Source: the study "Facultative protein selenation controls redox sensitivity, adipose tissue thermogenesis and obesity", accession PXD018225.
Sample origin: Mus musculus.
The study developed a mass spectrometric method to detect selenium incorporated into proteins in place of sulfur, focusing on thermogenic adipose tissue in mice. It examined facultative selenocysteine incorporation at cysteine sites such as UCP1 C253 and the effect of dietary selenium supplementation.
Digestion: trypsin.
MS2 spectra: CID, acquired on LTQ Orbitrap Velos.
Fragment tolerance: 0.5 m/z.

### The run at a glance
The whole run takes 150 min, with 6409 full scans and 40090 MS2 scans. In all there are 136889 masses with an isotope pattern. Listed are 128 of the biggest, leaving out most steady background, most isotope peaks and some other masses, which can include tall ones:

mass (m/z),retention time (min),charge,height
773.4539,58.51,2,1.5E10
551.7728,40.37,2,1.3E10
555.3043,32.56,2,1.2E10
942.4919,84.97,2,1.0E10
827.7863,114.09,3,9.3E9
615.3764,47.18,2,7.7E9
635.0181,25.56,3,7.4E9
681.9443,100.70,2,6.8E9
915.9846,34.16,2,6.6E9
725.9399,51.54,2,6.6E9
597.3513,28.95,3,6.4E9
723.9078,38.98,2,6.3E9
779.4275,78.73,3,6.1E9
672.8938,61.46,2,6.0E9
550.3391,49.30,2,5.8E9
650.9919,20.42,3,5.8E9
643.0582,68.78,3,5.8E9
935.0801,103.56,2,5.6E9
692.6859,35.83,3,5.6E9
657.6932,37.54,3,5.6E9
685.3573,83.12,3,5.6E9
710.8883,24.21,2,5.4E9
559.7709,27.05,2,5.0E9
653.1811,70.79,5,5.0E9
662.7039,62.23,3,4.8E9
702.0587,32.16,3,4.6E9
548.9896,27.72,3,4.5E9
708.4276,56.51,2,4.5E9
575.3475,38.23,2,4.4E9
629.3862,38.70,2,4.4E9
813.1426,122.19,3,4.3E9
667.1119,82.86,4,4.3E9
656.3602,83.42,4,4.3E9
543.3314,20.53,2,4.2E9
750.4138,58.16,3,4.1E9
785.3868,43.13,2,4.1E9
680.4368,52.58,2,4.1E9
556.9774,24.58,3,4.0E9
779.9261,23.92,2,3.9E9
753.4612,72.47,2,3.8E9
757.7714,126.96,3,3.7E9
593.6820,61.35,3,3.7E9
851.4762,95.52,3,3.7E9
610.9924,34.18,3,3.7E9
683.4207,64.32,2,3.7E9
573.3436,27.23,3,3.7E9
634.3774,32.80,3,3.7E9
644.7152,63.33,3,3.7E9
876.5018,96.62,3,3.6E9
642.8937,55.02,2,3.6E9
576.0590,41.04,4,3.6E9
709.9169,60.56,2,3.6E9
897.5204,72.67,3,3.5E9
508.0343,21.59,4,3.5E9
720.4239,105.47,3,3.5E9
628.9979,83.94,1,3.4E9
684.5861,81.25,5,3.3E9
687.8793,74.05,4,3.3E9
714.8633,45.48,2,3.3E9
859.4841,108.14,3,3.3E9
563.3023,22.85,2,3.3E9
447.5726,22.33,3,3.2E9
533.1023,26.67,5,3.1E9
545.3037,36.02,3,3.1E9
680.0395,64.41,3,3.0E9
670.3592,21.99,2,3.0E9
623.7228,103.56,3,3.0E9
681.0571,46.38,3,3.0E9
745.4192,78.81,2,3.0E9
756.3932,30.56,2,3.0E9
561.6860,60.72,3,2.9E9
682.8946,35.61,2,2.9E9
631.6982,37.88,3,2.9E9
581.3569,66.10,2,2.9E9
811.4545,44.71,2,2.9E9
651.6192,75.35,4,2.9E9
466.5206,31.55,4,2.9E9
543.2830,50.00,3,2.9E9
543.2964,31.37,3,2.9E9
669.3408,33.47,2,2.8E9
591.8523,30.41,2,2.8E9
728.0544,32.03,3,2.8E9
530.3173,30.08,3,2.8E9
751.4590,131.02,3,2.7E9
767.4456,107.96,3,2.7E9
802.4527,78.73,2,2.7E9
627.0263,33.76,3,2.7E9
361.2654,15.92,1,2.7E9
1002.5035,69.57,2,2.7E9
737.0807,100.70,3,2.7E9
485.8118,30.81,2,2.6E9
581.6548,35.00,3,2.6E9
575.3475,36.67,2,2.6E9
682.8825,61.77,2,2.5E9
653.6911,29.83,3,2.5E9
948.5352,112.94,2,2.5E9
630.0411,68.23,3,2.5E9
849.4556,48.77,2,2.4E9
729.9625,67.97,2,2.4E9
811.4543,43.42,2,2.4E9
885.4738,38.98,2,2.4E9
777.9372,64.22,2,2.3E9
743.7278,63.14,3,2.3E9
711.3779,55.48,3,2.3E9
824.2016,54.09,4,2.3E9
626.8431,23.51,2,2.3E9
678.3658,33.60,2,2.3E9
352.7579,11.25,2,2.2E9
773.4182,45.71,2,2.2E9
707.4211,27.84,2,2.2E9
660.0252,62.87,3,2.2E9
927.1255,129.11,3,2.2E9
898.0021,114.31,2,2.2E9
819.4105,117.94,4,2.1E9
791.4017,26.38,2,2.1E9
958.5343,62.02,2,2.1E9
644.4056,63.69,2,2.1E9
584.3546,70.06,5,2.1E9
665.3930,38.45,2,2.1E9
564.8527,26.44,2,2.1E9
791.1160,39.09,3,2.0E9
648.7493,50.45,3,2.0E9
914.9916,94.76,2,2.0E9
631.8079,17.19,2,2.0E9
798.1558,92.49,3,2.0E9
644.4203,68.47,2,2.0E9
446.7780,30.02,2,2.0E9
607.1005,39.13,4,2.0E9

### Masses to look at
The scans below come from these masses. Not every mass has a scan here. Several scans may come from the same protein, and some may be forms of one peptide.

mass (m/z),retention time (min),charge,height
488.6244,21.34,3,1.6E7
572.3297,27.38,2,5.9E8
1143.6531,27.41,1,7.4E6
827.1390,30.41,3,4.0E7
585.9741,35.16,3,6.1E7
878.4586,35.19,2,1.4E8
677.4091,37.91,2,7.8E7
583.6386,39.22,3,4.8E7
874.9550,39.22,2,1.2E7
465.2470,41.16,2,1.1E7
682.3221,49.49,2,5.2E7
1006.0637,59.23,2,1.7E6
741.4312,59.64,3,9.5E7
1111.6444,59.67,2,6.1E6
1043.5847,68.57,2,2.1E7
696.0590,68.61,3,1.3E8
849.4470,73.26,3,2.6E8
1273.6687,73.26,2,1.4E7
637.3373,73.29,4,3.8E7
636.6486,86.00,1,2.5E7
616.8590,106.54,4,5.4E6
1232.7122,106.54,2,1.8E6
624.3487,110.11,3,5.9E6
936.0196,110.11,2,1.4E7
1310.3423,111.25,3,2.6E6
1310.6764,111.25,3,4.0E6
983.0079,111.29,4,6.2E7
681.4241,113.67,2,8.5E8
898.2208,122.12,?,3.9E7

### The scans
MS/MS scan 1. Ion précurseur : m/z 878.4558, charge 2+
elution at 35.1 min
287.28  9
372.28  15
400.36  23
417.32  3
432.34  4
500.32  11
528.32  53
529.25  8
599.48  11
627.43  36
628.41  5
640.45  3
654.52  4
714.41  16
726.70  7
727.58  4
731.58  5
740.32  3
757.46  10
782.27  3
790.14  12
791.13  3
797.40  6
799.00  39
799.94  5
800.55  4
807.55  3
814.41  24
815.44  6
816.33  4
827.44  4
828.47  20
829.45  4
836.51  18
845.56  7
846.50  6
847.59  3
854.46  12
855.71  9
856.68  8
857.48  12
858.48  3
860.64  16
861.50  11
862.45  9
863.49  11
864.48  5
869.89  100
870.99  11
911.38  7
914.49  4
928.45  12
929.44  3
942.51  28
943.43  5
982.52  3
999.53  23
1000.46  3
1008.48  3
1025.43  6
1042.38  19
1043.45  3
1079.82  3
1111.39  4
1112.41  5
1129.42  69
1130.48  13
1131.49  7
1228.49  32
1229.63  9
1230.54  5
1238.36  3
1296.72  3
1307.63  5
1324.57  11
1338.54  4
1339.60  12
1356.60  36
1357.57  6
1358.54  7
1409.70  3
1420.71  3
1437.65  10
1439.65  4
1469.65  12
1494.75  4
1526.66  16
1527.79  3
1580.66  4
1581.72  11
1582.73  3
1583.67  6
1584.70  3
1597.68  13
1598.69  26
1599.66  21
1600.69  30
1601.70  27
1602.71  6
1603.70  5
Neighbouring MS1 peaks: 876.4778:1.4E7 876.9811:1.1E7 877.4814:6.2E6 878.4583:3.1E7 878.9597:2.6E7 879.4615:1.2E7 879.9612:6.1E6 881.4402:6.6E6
Interpreted peaks:
b1: 287.28
a2: 372.28
b2: 400.36
y4: 432.34
a3: 500.32
b3: 528.32
b3 isotope: 529.25
a4: 599.48
b4: 627.43
b4 isotope: 628.41
b5: 714.41
y6-NH3: 740.32
y6: 757.46
y7-NH3: 797.40
a6: 800.55
y7: 814.41
y7 isotope: 815.44
b6: 828.47
b6 isotope: 829.45
parent-H2O++: 869.89
y8-NH3: 911.38
a7: 914.49
y8: 928.45
y8 isotope: 929.44
b7: 942.51
b7 isotope: 943.43
b8-NH3: 982.52
b8: 999.53
b8 isotope: 1000.46
y9-NH3: 1025.43
y9: 1042.38
y9 isotope: 1043.45
y10-H2O: 1111.39
y10-NH3: 1112.41
y10: 1129.42
y10 isotope: 1130.48
y11: 1228.49
y11 isotope: 1229.63
b10-NH3: 1307.63
b10: 1324.57
y12-H2O: 1338.54
y12-NH3: 1339.60
y12: 1356.60
y12 isotope: 1357.57
a11: 1409.70
b11-NH3: 1420.71
b11: 1437.65
y13: 1469.65
b12: 1494.75
b13: 1581.72
b13 isotope: 1582.73
Interpretation: (tmt)-GIQVSNNGPC(nem)LGSR
Match probability: 0.99

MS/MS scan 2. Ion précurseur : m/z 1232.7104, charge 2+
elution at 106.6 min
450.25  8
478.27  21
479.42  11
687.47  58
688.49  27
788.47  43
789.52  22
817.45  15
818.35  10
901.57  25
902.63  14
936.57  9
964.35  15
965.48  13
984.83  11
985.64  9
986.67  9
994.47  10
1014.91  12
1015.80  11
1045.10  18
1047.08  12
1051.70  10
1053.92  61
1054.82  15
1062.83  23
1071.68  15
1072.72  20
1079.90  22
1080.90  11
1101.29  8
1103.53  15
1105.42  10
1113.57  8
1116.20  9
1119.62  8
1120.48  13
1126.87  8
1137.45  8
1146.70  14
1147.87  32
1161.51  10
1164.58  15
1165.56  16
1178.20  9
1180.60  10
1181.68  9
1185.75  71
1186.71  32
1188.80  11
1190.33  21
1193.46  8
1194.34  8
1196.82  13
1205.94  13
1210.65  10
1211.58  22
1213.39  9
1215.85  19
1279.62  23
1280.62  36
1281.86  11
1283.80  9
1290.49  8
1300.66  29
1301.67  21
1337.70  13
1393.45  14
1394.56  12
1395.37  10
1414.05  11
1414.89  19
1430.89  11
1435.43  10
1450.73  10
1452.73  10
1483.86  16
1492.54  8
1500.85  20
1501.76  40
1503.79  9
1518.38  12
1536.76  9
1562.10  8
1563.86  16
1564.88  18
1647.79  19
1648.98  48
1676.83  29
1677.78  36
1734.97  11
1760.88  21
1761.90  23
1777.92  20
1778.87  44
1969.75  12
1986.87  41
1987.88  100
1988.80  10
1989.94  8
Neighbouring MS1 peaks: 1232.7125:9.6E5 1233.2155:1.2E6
Interpreted peaks:
a5: 450.25
b5: 478.27
y4: 687.47
y4 isotope: 688.49
y5: 788.47
y5 isotope: 789.52
b8: 817.45
b8 isotope: 818.35
y6: 901.57
y6 isotope: 902.63
a9 or y15-H2O++: 936.57
b9: 964.35
y17++: 1062.83
y8: 1071.68
y19++: 1147.87
b11: 1164.58
y9: 1185.75
y9 isotope: 1186.71
b12: 1279.62
y10: 1300.66
y10 isotope: 1301.67
b14: 1450.73
y12-NH3: 1483.86
y12: 1500.85
b15: 1563.86
b15 isotope: 1564.88
y13: 1647.79
b16: 1676.83
b16 isotope: 1677.78
b17-NH3 or y14: 1760.88
b17: 1777.92
Interpretation: GIAVHPELFSIDNGLLTPTLK(tmt)
Match probability: 0.99

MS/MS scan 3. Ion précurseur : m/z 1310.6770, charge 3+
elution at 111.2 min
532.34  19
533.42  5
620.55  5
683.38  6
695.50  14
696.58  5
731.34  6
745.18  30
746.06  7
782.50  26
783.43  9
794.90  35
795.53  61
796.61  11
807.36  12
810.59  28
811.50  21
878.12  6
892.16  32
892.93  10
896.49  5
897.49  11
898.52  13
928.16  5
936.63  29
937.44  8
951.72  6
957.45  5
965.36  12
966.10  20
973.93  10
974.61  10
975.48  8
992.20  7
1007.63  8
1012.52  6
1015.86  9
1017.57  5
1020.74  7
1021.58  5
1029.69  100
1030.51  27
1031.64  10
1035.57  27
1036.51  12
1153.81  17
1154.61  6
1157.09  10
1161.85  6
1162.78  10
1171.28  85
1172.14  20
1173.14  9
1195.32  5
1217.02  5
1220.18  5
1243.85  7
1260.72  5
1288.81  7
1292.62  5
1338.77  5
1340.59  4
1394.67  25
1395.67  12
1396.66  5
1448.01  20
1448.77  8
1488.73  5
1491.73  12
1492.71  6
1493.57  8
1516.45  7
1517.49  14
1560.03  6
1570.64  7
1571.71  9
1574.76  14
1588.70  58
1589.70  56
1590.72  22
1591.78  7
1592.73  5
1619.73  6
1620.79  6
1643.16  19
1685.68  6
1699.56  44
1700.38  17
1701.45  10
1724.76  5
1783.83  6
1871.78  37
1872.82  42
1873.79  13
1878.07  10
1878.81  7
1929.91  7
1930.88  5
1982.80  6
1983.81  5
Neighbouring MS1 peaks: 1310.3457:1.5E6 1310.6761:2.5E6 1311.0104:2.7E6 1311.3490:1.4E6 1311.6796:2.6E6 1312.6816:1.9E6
Interpreted peaks:
y4: 532.34
y4 isotope: 533.42
b4: 683.38
b10++: 695.50
b11++: 745.18
y6: 782.50
y6 isotope: 783.43
y14++: 794.90
b12++: 810.59
b13++: 892.16
y7: 897.49
b6: 898.52
y17++: 936.63
b14++ or y25+++: 965.36
a7: 1007.63
y8: 1012.52
b7-H2O: 1017.57
b15++: 1029.69
b7: 1035.57
b7 isotope: 1036.51
b18++: 1171.28
b9: 1260.72
y12: 1394.67
y12 isotope: 1395.67
y25++: 1448.01
b11: 1488.73
y13: 1491.73
y13 isotope: 1492.71
y14-NH3: 1571.71
b26++: 1574.76
y14: 1588.70
y14 isotope: 1589.70
b12: 1619.73
b12 isotope: 1620.79
b27++: 1643.16
b28++: 1699.56
y17: 1871.78
y17 isotope: 1872.82
b31++: 1878.07
b14: 1929.91
b14 isotope: 1930.88
Interpretation: (tmt)-LNLLQSHPQEVMYFQPGEPPGPVEDDHIPFLR isolated at M+1
Match probability: 0.95

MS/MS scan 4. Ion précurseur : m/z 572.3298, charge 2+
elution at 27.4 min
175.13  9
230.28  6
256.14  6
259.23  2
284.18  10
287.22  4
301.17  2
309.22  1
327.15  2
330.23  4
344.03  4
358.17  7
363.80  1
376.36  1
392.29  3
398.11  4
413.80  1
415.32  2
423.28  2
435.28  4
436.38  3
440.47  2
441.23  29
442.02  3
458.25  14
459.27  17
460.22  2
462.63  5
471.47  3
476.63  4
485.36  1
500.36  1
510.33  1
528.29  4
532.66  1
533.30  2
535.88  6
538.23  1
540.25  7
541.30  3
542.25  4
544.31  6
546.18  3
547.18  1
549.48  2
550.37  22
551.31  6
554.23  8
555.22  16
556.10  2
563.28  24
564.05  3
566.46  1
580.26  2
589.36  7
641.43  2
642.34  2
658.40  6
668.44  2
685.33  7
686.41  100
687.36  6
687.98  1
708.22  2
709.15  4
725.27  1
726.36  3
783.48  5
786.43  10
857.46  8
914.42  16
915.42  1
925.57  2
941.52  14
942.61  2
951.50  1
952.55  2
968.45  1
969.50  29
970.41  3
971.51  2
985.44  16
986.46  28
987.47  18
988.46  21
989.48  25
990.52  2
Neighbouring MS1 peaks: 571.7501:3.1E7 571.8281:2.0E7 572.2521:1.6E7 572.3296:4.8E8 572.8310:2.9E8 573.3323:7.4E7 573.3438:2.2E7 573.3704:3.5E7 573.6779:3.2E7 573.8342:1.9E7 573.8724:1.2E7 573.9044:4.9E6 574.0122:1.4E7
Interpreted peaks:
y1: 175.13
b1: 287.22
a2: 330.23
b2: 358.17
b3-H2O or y3-NH3: 441.23
y3: 458.25
b3: 459.27
b3 isotope: 460.22
a4: 544.31
y4-NH3: 555.22
y4-NH3 isotope: 556.10
parent-H2O++: 563.28
a5: 658.40
y5: 685.33
b5: 686.41
b5 isotope: 687.36
b6: 783.48
y6: 786.43
y7: 857.46
a7: 941.52
b7: 969.50
b7 isotope: 970.41
Interpretation: (tmt)-GATLNPWR
Match probability: 0.99

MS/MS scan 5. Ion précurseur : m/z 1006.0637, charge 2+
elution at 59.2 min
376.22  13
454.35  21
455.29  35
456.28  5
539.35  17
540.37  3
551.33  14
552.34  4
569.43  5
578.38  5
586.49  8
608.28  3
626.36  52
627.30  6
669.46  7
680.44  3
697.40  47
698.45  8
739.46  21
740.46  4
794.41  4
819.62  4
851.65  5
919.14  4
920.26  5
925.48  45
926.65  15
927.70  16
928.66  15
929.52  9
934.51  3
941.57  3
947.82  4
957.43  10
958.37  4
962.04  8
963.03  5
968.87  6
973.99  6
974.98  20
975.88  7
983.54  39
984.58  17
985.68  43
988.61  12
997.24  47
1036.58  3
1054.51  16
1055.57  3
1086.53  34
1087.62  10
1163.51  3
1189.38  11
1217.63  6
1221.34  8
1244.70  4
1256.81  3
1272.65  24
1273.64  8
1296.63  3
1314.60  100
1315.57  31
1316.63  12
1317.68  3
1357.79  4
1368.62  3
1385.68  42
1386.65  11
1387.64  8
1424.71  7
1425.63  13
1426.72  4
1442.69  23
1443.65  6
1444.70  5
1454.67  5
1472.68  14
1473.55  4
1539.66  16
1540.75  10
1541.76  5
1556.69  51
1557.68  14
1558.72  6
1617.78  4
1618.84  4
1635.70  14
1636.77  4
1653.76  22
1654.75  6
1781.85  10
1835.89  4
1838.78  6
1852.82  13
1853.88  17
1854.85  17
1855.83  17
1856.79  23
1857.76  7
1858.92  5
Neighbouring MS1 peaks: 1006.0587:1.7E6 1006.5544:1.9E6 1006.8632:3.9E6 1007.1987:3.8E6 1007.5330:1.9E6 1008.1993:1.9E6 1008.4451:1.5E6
Interpreted peaks:
y1: 376.22
b2: 455.29
b2 isotope: 456.28
y2: 539.35
y2 isotope: 540.37
b3-H2O: 551.33
b3: 569.43
y3-H2O: 608.28
y3: 626.36
y3 isotope: 627.30
a4: 669.46
b4-NH3: 680.44
b4: 697.40
b4 isotope: 698.45
y4: 739.46
y4 isotope: 740.46
b5: 794.41
y5: 925.48
y5 isotope: 926.65
b6: 957.43
b6 isotope: 958.37
parent-H2O++: 997.24
y6-H2O: 1036.58
y6: 1054.51
y6 isotope: 1055.57
b7: 1086.53
b7 isotope: 1087.62
y7: 1217.63
a8: 1244.70
b8: 1272.65
b8 isotope: 1273.64
y8-H2O: 1296.63
y8: 1314.60
y8 isotope: 1315.57
a9: 1357.79
b9-NH3: 1368.62
b9: 1385.68
b9 isotope: 1386.65
y9-H2O: 1424.71
y9-NH3: 1425.63
y9-NH3 isotope: 1426.72
y9: 1442.69
y9 isotope: 1443.65
b10-H2O: 1454.67
b10: 1472.68
b10 isotope: 1473.55
y10-NH3: 1539.66
y10-NH3 isotope: 1540.75
y10: 1556.69
y10 isotope: 1557.68
b11-H2O: 1617.78
b11: 1635.70
y11: 1653.76
y11 isotope: 1654.75
Interpretation: K(tmt)PNQPYEWISYK(tmt)
Match probability: 0.98

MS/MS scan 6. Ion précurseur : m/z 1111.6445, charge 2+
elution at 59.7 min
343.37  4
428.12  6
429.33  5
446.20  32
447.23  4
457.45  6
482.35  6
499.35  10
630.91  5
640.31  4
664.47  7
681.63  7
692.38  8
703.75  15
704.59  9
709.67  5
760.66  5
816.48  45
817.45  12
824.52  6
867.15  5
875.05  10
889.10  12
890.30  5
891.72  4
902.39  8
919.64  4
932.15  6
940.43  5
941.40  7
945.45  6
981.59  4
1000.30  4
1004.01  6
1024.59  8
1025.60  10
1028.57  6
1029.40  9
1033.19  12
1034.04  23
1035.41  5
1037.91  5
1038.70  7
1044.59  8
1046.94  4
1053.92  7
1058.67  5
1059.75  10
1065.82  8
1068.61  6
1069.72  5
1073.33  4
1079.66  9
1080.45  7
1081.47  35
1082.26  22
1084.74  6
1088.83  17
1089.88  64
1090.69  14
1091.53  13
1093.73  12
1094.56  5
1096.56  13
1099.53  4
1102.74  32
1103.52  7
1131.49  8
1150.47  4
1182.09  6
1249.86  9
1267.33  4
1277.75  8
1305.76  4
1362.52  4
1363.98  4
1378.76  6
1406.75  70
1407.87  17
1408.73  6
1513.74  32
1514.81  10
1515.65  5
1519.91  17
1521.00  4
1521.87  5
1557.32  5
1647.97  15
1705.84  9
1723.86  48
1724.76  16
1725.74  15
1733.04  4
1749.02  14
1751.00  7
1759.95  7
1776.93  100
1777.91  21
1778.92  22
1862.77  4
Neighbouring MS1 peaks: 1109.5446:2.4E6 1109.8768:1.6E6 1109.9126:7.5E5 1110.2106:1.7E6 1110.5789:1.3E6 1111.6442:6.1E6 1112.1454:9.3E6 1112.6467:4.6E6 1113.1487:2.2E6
Interpreted peaks:
b1: 343.37
y4-H2O: 428.12
y4: 446.20
y4 isotope: 447.23
b2-NH3: 482.35
b2: 499.35
b4-NH3: 692.38
y7: 816.48
y7 isotope: 817.45
b14++: 889.10
a6: 891.72
b6: 919.64
y17++: 940.43
y8: 945.45
b17++: 1024.59
y9: 1044.59
parent-H2O++: 1102.74
y10: 1131.49
a10: 1249.86
b10: 1277.75
b11: 1406.75
b11 isotope: 1407.87
y14: 1513.74
y14 isotope: 1514.81
b12: 1519.91
b12 isotope: 1521.00
b13: 1647.97
y16-H2O: 1705.84
y16: 1723.86
y16 isotope: 1724.76
a14: 1749.02
b14-NH3: 1759.95
b14: 1776.93
b14 isotope: 1777.91
Interpretation: (tmt)-LRPIPITASVEIQEPSSR
Match probability: 0.99

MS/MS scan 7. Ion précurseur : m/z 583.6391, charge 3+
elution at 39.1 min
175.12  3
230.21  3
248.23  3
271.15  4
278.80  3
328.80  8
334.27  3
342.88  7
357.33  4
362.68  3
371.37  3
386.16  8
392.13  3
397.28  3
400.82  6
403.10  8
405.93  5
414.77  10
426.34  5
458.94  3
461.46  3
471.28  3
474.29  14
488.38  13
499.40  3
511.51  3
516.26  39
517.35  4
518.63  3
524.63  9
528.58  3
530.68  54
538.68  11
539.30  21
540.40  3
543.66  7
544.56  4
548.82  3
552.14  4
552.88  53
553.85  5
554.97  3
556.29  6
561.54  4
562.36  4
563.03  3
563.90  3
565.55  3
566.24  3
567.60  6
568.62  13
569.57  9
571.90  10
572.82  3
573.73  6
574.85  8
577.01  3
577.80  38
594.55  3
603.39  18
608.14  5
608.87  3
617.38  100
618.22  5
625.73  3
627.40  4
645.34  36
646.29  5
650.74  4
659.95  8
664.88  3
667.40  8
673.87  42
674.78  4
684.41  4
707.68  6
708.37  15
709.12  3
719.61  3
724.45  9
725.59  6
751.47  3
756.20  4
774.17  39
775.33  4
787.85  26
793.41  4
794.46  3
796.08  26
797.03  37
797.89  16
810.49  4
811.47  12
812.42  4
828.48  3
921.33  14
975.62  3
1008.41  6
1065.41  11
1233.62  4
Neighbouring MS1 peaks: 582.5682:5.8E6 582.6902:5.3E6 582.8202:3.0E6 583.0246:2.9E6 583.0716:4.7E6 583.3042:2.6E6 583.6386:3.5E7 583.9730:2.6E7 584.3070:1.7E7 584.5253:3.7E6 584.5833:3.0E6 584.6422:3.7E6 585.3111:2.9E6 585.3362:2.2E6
Interpreted peaks:
y1: 175.12
b1: 386.16
y2: 403.10
b6++: 414.77
b7++: 488.38
y3: 516.26
y3 isotope: 517.35
y8-NH3++ or y8-H2O++: 524.63
b3-NH3: 539.30
b3-NH3 isotope: 540.40
b8++: 552.88
b3: 556.29
parent-H2O+++: 577.80
b9++: 617.38
y4: 645.34
y4 isotope: 646.29
b4-NH3: 667.40
b10++: 673.87
b4: 684.41
b5-NH3: 724.45
y5: 774.17
y5 isotope: 775.33
b11++: 787.85
b6: 828.48
y6: 921.33
b7: 975.62
y7: 1008.41
y8: 1065.41
b9: 1233.62
Interpretation: (tmt)-RGLQGSFEELC(nem)R
Match probability: 0.99

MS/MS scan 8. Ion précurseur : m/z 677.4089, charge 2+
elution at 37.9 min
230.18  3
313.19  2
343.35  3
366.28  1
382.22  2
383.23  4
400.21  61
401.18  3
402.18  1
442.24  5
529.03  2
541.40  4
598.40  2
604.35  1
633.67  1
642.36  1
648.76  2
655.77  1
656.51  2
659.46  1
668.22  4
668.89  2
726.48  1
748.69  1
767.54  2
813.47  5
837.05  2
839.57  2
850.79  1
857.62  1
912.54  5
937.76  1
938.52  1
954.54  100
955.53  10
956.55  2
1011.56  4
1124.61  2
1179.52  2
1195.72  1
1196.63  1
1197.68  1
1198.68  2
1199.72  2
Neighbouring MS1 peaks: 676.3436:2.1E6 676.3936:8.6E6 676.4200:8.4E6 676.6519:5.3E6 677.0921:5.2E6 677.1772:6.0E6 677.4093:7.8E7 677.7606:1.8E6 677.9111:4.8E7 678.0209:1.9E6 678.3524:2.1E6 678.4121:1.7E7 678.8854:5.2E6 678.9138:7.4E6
Interpreted peaks:
b1: 343.35
y3-H2O: 382.22
y3-NH3: 383.23
y3: 400.21
y3 isotope: 401.18
b2: 442.24
b3: 541.40
b4: 598.40
b5: 726.48
y7: 813.47
b6: 839.57
y8: 912.54
b7: 954.54
b7 isotope: 955.53
y9: 1011.56
Interpretation: (tmt)-LVVGQLDPQR
Match probability: 0.99

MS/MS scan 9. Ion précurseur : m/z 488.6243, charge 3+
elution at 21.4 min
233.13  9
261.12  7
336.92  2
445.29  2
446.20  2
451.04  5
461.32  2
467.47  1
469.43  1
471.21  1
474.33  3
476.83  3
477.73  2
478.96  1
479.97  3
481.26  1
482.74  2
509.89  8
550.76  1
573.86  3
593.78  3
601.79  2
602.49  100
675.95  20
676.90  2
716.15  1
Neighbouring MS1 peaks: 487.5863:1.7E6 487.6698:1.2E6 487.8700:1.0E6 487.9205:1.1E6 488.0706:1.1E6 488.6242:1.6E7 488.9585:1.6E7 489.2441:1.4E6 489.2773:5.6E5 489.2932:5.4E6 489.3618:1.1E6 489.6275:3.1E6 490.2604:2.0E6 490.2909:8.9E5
Interpreted peaks:
a2: 233.13
b2: 261.12
y10+++: 451.04
y6++: 474.33
y7++: 509.89
y8++: 573.86
y9++: 602.49
y10++: 675.95
Interpretation: IFGQANTSLK(tmt)R
Match probability: 0.99

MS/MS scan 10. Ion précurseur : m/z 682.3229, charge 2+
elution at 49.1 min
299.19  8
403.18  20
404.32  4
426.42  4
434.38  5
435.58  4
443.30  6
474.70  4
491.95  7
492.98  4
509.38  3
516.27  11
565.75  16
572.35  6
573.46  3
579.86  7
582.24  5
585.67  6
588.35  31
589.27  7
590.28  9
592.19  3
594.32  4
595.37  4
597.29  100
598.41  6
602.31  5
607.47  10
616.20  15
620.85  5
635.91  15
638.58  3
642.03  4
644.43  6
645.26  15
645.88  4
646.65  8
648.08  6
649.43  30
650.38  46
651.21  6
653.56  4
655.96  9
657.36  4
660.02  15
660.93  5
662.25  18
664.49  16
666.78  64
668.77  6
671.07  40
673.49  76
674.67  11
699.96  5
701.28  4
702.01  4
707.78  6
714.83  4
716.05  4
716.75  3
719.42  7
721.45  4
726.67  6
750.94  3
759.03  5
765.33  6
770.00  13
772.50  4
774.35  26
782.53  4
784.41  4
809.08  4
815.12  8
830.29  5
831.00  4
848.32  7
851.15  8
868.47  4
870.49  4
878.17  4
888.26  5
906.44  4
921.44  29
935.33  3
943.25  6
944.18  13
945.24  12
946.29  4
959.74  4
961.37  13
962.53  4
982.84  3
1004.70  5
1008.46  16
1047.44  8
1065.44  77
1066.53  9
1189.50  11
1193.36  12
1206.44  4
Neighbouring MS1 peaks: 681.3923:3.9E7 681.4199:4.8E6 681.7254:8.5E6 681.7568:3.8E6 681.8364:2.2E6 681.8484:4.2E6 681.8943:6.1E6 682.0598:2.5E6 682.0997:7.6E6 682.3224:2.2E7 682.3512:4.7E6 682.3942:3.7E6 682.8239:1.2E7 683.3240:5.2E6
Against scan 7, this peptide measures about 385.26 Da lighter. The peaks in common include scan 7's y2, y3, y4, y5, y6, y7 and y8. Moved by the same mass: scan 7's b4 to 299.19 (b3 here), b6 to 443.30 (b5 here), b7 to 590.28 (b6 here), b9 to 848.32 (b8 here).
Interpreted peaks:
b3: 299.19
y2: 403.18
y2 isotope: 404.32
b5: 443.30
y3: 516.27
b6-H2O: 572.35
y9-H2O++: 588.35
b6: 590.28
y9++: 597.29
y4: 645.26
parent-H2O++: 673.49
b7-H2O: 701.28
b7: 719.42
y5: 774.35
b8-H2O: 830.29
b8: 848.32
y6: 921.44
b9: 961.37
b9 isotope: 962.53
y7: 1008.46
y8-H2O: 1047.44
y8: 1065.44
y8 isotope: 1066.53
b10: 1189.50
Interpretation: GLQGSFEELC(nem)R
Match probability: 0.99

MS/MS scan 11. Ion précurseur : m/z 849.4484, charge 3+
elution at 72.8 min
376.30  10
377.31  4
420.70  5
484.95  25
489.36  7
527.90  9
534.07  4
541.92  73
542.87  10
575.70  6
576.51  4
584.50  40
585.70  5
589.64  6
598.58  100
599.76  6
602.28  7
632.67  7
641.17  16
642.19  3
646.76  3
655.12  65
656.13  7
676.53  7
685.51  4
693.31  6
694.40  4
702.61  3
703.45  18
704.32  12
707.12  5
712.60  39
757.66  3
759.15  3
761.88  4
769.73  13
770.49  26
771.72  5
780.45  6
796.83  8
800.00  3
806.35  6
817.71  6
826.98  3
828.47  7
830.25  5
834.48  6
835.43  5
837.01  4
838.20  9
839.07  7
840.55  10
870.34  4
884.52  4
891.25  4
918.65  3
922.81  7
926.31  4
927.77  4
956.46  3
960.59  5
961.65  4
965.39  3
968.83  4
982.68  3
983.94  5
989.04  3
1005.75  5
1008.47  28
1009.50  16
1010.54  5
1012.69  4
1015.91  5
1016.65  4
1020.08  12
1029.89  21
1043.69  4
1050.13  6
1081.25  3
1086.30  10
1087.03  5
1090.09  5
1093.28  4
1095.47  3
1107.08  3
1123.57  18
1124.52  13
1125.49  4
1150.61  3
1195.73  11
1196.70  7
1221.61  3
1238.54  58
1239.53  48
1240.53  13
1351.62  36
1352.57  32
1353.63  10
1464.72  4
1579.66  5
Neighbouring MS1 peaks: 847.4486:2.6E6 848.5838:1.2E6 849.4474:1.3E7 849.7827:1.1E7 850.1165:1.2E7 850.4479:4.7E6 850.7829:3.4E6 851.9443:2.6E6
Interpreted peaks:
y1: 376.30
b7++: 484.95
b8++: 541.92
b9++: 598.58
b4: 602.28
b10++: 655.12
b5 or b11-H2O++: 703.45
b11++: 712.60
b12++: 769.73
y5: 780.45
b6: 840.55
y6: 1008.47
y6 isotope: 1009.50
y15++ or b16++: 1029.89
b17++ or y16-H2O++: 1086.30
y7: 1123.57
y7 isotope: 1124.52
b9: 1195.73
b9 isotope: 1196.70
y8: 1238.54
y8 isotope: 1239.53
y9: 1351.62
y9 isotope: 1352.57
y10: 1464.72
Interpretation: (tmt)-GAMITHQNIIN(deam)DC(nem)SGFIK(tmt)
Match probability: 0.99

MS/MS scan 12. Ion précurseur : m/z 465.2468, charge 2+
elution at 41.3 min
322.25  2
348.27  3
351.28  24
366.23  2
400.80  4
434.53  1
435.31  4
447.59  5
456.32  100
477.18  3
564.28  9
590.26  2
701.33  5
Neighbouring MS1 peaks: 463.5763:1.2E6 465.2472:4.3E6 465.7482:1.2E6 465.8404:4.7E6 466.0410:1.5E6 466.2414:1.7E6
Interpreted peaks:
y2: 322.25
b3-H2O: 348.27
y5++: 351.28
b3: 366.23
y6++: 400.80
y3: 435.31
parent-H2O++: 456.32
b4-H2O: 477.18
y4: 564.28
b5-H2O: 590.26
y5: 701.33
Interpretation: EVHELFR
Match probability: 0.99

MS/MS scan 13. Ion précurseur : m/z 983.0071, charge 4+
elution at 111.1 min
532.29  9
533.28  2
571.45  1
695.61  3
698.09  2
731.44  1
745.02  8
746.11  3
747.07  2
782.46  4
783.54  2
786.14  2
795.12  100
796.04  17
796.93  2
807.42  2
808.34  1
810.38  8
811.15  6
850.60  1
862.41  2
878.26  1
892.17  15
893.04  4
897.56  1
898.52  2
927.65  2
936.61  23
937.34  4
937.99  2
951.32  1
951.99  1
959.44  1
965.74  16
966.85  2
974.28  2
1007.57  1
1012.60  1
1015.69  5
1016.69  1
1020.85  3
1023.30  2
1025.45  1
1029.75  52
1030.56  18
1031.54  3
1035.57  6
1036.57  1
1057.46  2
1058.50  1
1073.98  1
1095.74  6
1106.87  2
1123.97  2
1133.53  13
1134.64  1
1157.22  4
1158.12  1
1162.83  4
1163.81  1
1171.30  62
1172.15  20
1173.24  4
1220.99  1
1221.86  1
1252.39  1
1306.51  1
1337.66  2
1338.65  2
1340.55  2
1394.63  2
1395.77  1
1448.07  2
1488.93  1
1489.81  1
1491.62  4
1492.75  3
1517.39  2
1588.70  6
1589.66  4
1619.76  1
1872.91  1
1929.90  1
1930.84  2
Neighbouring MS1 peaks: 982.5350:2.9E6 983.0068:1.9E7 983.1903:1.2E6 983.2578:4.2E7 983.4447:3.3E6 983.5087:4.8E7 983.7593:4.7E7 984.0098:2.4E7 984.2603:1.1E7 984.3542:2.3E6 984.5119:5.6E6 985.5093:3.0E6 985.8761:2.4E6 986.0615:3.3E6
Interpreted peaks:
y4: 532.29
y4 isotope: 533.28
b11++: 745.02
y6: 782.46
y6 isotope: 783.54
y14++: 795.12
b12++: 810.38
b13++: 892.17
y17++: 936.61
b14++ or y25+++: 965.74
b15++: 1029.75
b7: 1035.57
b7 isotope: 1036.57
b28+++: 1133.53
b18++: 1171.30
y25++: 1448.07
y13: 1491.62
y13 isotope: 1492.75
y14: 1588.70
y14 isotope: 1589.66
Interpretation: (tmt)-LNLLQSHPQEVMYFQPGEPPGPVEDDHIPFLR
Match probability: 0.99

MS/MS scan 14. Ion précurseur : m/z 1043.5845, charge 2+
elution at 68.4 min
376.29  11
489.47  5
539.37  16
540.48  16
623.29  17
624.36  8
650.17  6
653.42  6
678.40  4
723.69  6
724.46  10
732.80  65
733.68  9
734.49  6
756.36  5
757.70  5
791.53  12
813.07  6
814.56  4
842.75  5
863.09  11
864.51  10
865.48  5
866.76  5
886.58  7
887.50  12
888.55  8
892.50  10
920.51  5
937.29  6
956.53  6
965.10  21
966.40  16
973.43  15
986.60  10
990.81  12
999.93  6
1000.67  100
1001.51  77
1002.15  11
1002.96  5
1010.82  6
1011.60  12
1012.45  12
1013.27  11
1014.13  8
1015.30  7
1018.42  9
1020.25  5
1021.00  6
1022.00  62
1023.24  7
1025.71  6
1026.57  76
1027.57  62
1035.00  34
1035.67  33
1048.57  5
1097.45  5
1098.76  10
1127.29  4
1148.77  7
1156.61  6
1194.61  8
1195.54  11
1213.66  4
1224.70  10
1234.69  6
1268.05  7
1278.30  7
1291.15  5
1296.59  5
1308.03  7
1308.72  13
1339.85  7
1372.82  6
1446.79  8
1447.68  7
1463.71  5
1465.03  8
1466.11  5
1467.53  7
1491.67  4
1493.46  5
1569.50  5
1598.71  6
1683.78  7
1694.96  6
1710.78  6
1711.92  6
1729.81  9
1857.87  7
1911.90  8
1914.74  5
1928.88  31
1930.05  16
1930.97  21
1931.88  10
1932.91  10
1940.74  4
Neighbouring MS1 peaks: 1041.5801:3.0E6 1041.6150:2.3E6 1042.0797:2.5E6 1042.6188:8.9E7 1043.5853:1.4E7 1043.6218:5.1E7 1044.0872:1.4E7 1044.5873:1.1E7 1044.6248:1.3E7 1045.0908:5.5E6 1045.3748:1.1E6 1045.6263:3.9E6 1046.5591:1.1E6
Interpreted peaks:
y1: 376.29
y2: 489.47
b3: 623.29
b3 isotope: 624.36
y11++: 732.80
y5: 791.53
a5: 864.51
b5: 892.50
y7-NH3: 973.43
y7: 990.81
a6: 1011.60
parent-H2O++: 1035.00
y9: 1194.61
b8: 1224.70
y11-NH3: 1446.79
y11-NH3 isotope: 1447.68
b13: 1710.78
b13 isotope: 1711.92
Interpretation: (tmt)-MFDRIFGQANTSLK(tmt)
Match probability: 0.99

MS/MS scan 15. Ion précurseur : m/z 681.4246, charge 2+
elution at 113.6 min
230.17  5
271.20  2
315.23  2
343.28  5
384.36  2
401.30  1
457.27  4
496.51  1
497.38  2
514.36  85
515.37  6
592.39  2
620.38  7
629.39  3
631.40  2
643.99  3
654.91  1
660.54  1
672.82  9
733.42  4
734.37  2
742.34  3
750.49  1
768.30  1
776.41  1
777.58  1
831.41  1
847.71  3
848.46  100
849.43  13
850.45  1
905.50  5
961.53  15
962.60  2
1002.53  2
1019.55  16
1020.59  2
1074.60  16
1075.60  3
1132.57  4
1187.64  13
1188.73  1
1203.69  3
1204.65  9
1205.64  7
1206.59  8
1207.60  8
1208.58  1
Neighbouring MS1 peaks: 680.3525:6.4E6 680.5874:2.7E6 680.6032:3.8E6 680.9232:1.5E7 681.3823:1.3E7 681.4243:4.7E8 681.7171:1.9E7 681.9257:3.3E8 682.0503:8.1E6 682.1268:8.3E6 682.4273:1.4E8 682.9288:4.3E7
Interpreted peaks:
y2-NH3: 271.20
b1: 343.28
y3: 401.30
b2: 457.27
y4: 514.36
y4 isotope: 515.37
b3: 620.38
y5: 629.39
b4: 733.42
b4 isotope: 734.37
y6: 742.34
b5: 848.46
b5 isotope: 849.43
y7: 905.50
b6: 961.53
b6 isotope: 962.60
y8: 1019.55
y8 isotope: 1020.59
b7: 1074.60
b7 isotope: 1075.60
b8: 1187.64
b8 isotope: 1188.73
Interpretation: (tmt)-LNYLDILLR
Match probability: 0.99

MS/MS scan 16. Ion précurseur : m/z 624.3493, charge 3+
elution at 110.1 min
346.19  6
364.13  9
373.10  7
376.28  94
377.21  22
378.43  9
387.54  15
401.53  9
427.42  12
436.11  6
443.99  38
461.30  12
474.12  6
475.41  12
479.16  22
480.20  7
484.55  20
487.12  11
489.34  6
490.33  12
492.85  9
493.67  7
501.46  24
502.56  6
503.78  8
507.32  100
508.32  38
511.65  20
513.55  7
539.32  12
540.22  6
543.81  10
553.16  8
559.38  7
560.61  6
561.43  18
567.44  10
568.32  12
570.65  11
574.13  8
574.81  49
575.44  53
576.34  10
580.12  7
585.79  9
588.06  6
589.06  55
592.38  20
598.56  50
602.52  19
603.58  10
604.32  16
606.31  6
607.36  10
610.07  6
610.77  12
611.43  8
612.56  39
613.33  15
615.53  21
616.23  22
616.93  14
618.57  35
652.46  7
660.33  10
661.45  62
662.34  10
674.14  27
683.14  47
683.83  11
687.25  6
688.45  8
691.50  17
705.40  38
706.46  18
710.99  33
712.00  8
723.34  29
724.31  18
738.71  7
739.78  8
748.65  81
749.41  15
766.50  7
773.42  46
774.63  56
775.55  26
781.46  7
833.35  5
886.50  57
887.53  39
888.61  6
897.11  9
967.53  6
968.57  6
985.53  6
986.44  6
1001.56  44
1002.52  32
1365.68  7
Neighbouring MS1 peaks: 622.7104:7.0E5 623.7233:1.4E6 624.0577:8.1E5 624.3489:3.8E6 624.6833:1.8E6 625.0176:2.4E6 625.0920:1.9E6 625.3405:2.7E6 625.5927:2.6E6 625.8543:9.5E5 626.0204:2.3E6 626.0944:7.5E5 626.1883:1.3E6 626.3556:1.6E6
Interpreted peaks:
y1: 376.28
y1 isotope: 377.21
b6++: 443.99
y2-H2O: 489.34
b7++: 501.46
y2: 507.32
y2 isotope: 508.32
b3: 559.38
b8++: 574.81
y3-H2O: 604.32
y8++: 606.31
parent-H2O+++: 618.57
b4: 660.33
b10++: 683.14
y4-H2O: 705.40
y4-H2O isotope: 706.46
y4: 723.34
y4 isotope: 724.31
b11++: 748.65
b5: 773.42
b6: 886.50
b6 isotope: 887.53
y6-H2O: 967.53
y6: 985.53
b7: 1001.56
b7 isotope: 1002.52
Interpretation: (tmt)-LDTTLIDFTDMK(tmt)
Match probability: 0.99

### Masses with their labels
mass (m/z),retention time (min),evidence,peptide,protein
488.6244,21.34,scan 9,IFGQANTSLK(tmt)R,Acsl1
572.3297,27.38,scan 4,(tmt)-GATLNPWR,Nlrx1
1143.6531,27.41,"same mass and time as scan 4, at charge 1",(tmt)-GATLNPWR,Nlrx1
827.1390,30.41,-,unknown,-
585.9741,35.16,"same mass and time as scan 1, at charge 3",(tmt)-GIQVSNNGPC(nem)LGSR,Acsl1
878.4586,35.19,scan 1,(tmt)-GIQVSNNGPC(nem)LGSR,Acsl1
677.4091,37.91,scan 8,(tmt)-LVVGQLDPQR,Qpctl
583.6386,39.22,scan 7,(tmt)-RGLQGSFEELC(nem)R,Acsl1
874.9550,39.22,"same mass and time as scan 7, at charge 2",(tmt)-RGLQGSFEELC(nem)R,Acsl1
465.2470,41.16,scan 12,EVHELFR,Acsl1
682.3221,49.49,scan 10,GLQGSFEELC(nem)R,Acsl1
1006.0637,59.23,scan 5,K(tmt)PNQPYEWISYK(tmt),Acsl1
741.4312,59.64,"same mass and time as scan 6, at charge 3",(tmt)-LRPIPITASVEIQEPSSR,Itga6
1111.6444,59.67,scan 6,(tmt)-LRPIPITASVEIQEPSSR,Itga6
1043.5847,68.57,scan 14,(tmt)-MFDRIFGQANTSLK(tmt),Acsl1
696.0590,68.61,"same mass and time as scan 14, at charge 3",(tmt)-MFDRIFGQANTSLK(tmt),Acsl1
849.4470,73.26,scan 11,(tmt)-GAMITHQNIIN(deam)DC(nem)SGFIK(tmt),Acsl1
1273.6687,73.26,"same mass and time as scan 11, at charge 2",(tmt)-GAMITHQNIIN(deam)DC(nem)SGFIK(tmt),Acsl1
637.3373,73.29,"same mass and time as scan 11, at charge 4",(tmt)-GAMITHQNIIN(deam)DC(nem)SGFIK(tmt),Acsl1
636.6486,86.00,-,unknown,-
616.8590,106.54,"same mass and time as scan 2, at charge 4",GIAVHPELFSIDNGLLTPTLK(tmt),Acsl1
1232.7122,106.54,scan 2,GIAVHPELFSIDNGLLTPTLK(tmt),Acsl1
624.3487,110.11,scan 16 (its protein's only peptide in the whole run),(tmt)-LDTTLIDFTDMK(tmt),Ankrd13c (rests on one peptide)
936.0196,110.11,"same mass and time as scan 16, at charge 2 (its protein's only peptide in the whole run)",(tmt)-LDTTLIDFTDMK(tmt),Ankrd13c (rests on one peptide)
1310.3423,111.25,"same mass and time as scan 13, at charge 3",(tmt)-LNLLQSHPQEVMYFQPGEPPGPVEDDHIPFLR,Qpctl
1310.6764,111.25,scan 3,(tmt)-LNLLQSHPQEVMYFQPGEPPGPVEDDHIPFLR isolated at M+1,Qpctl
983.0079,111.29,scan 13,(tmt)-LNLLQSHPQEVMYFQPGEPPGPVEDDHIPFLR,Qpctl
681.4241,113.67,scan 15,(tmt)-LNYLDILLR,Itga6
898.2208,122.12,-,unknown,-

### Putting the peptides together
- Scans 1, 2, 5, 7, 9, 10, 11, 12 and 14: 9 peptides of Long-chain-fatty-acid--CoA ligase 1 (Acsl1, P41216). These scans cover residues 2-8, 100-125, 286-303, 374-388, 616-627 and 656-676 of its 699 residues.
- Scans 3, 8 and 13: 2 peptides of Glutaminyl-peptide cyclotransferase-like protein (Qpctl, Q8BH73). These scans cover residues 84-93 and 303-334 of its 383 residues.
- Scans 6 and 15: 2 peptides of Integrin alpha-6 (Itga6, Q61739). These scans cover residues 577-594 and 968-976 of its 1091 residues.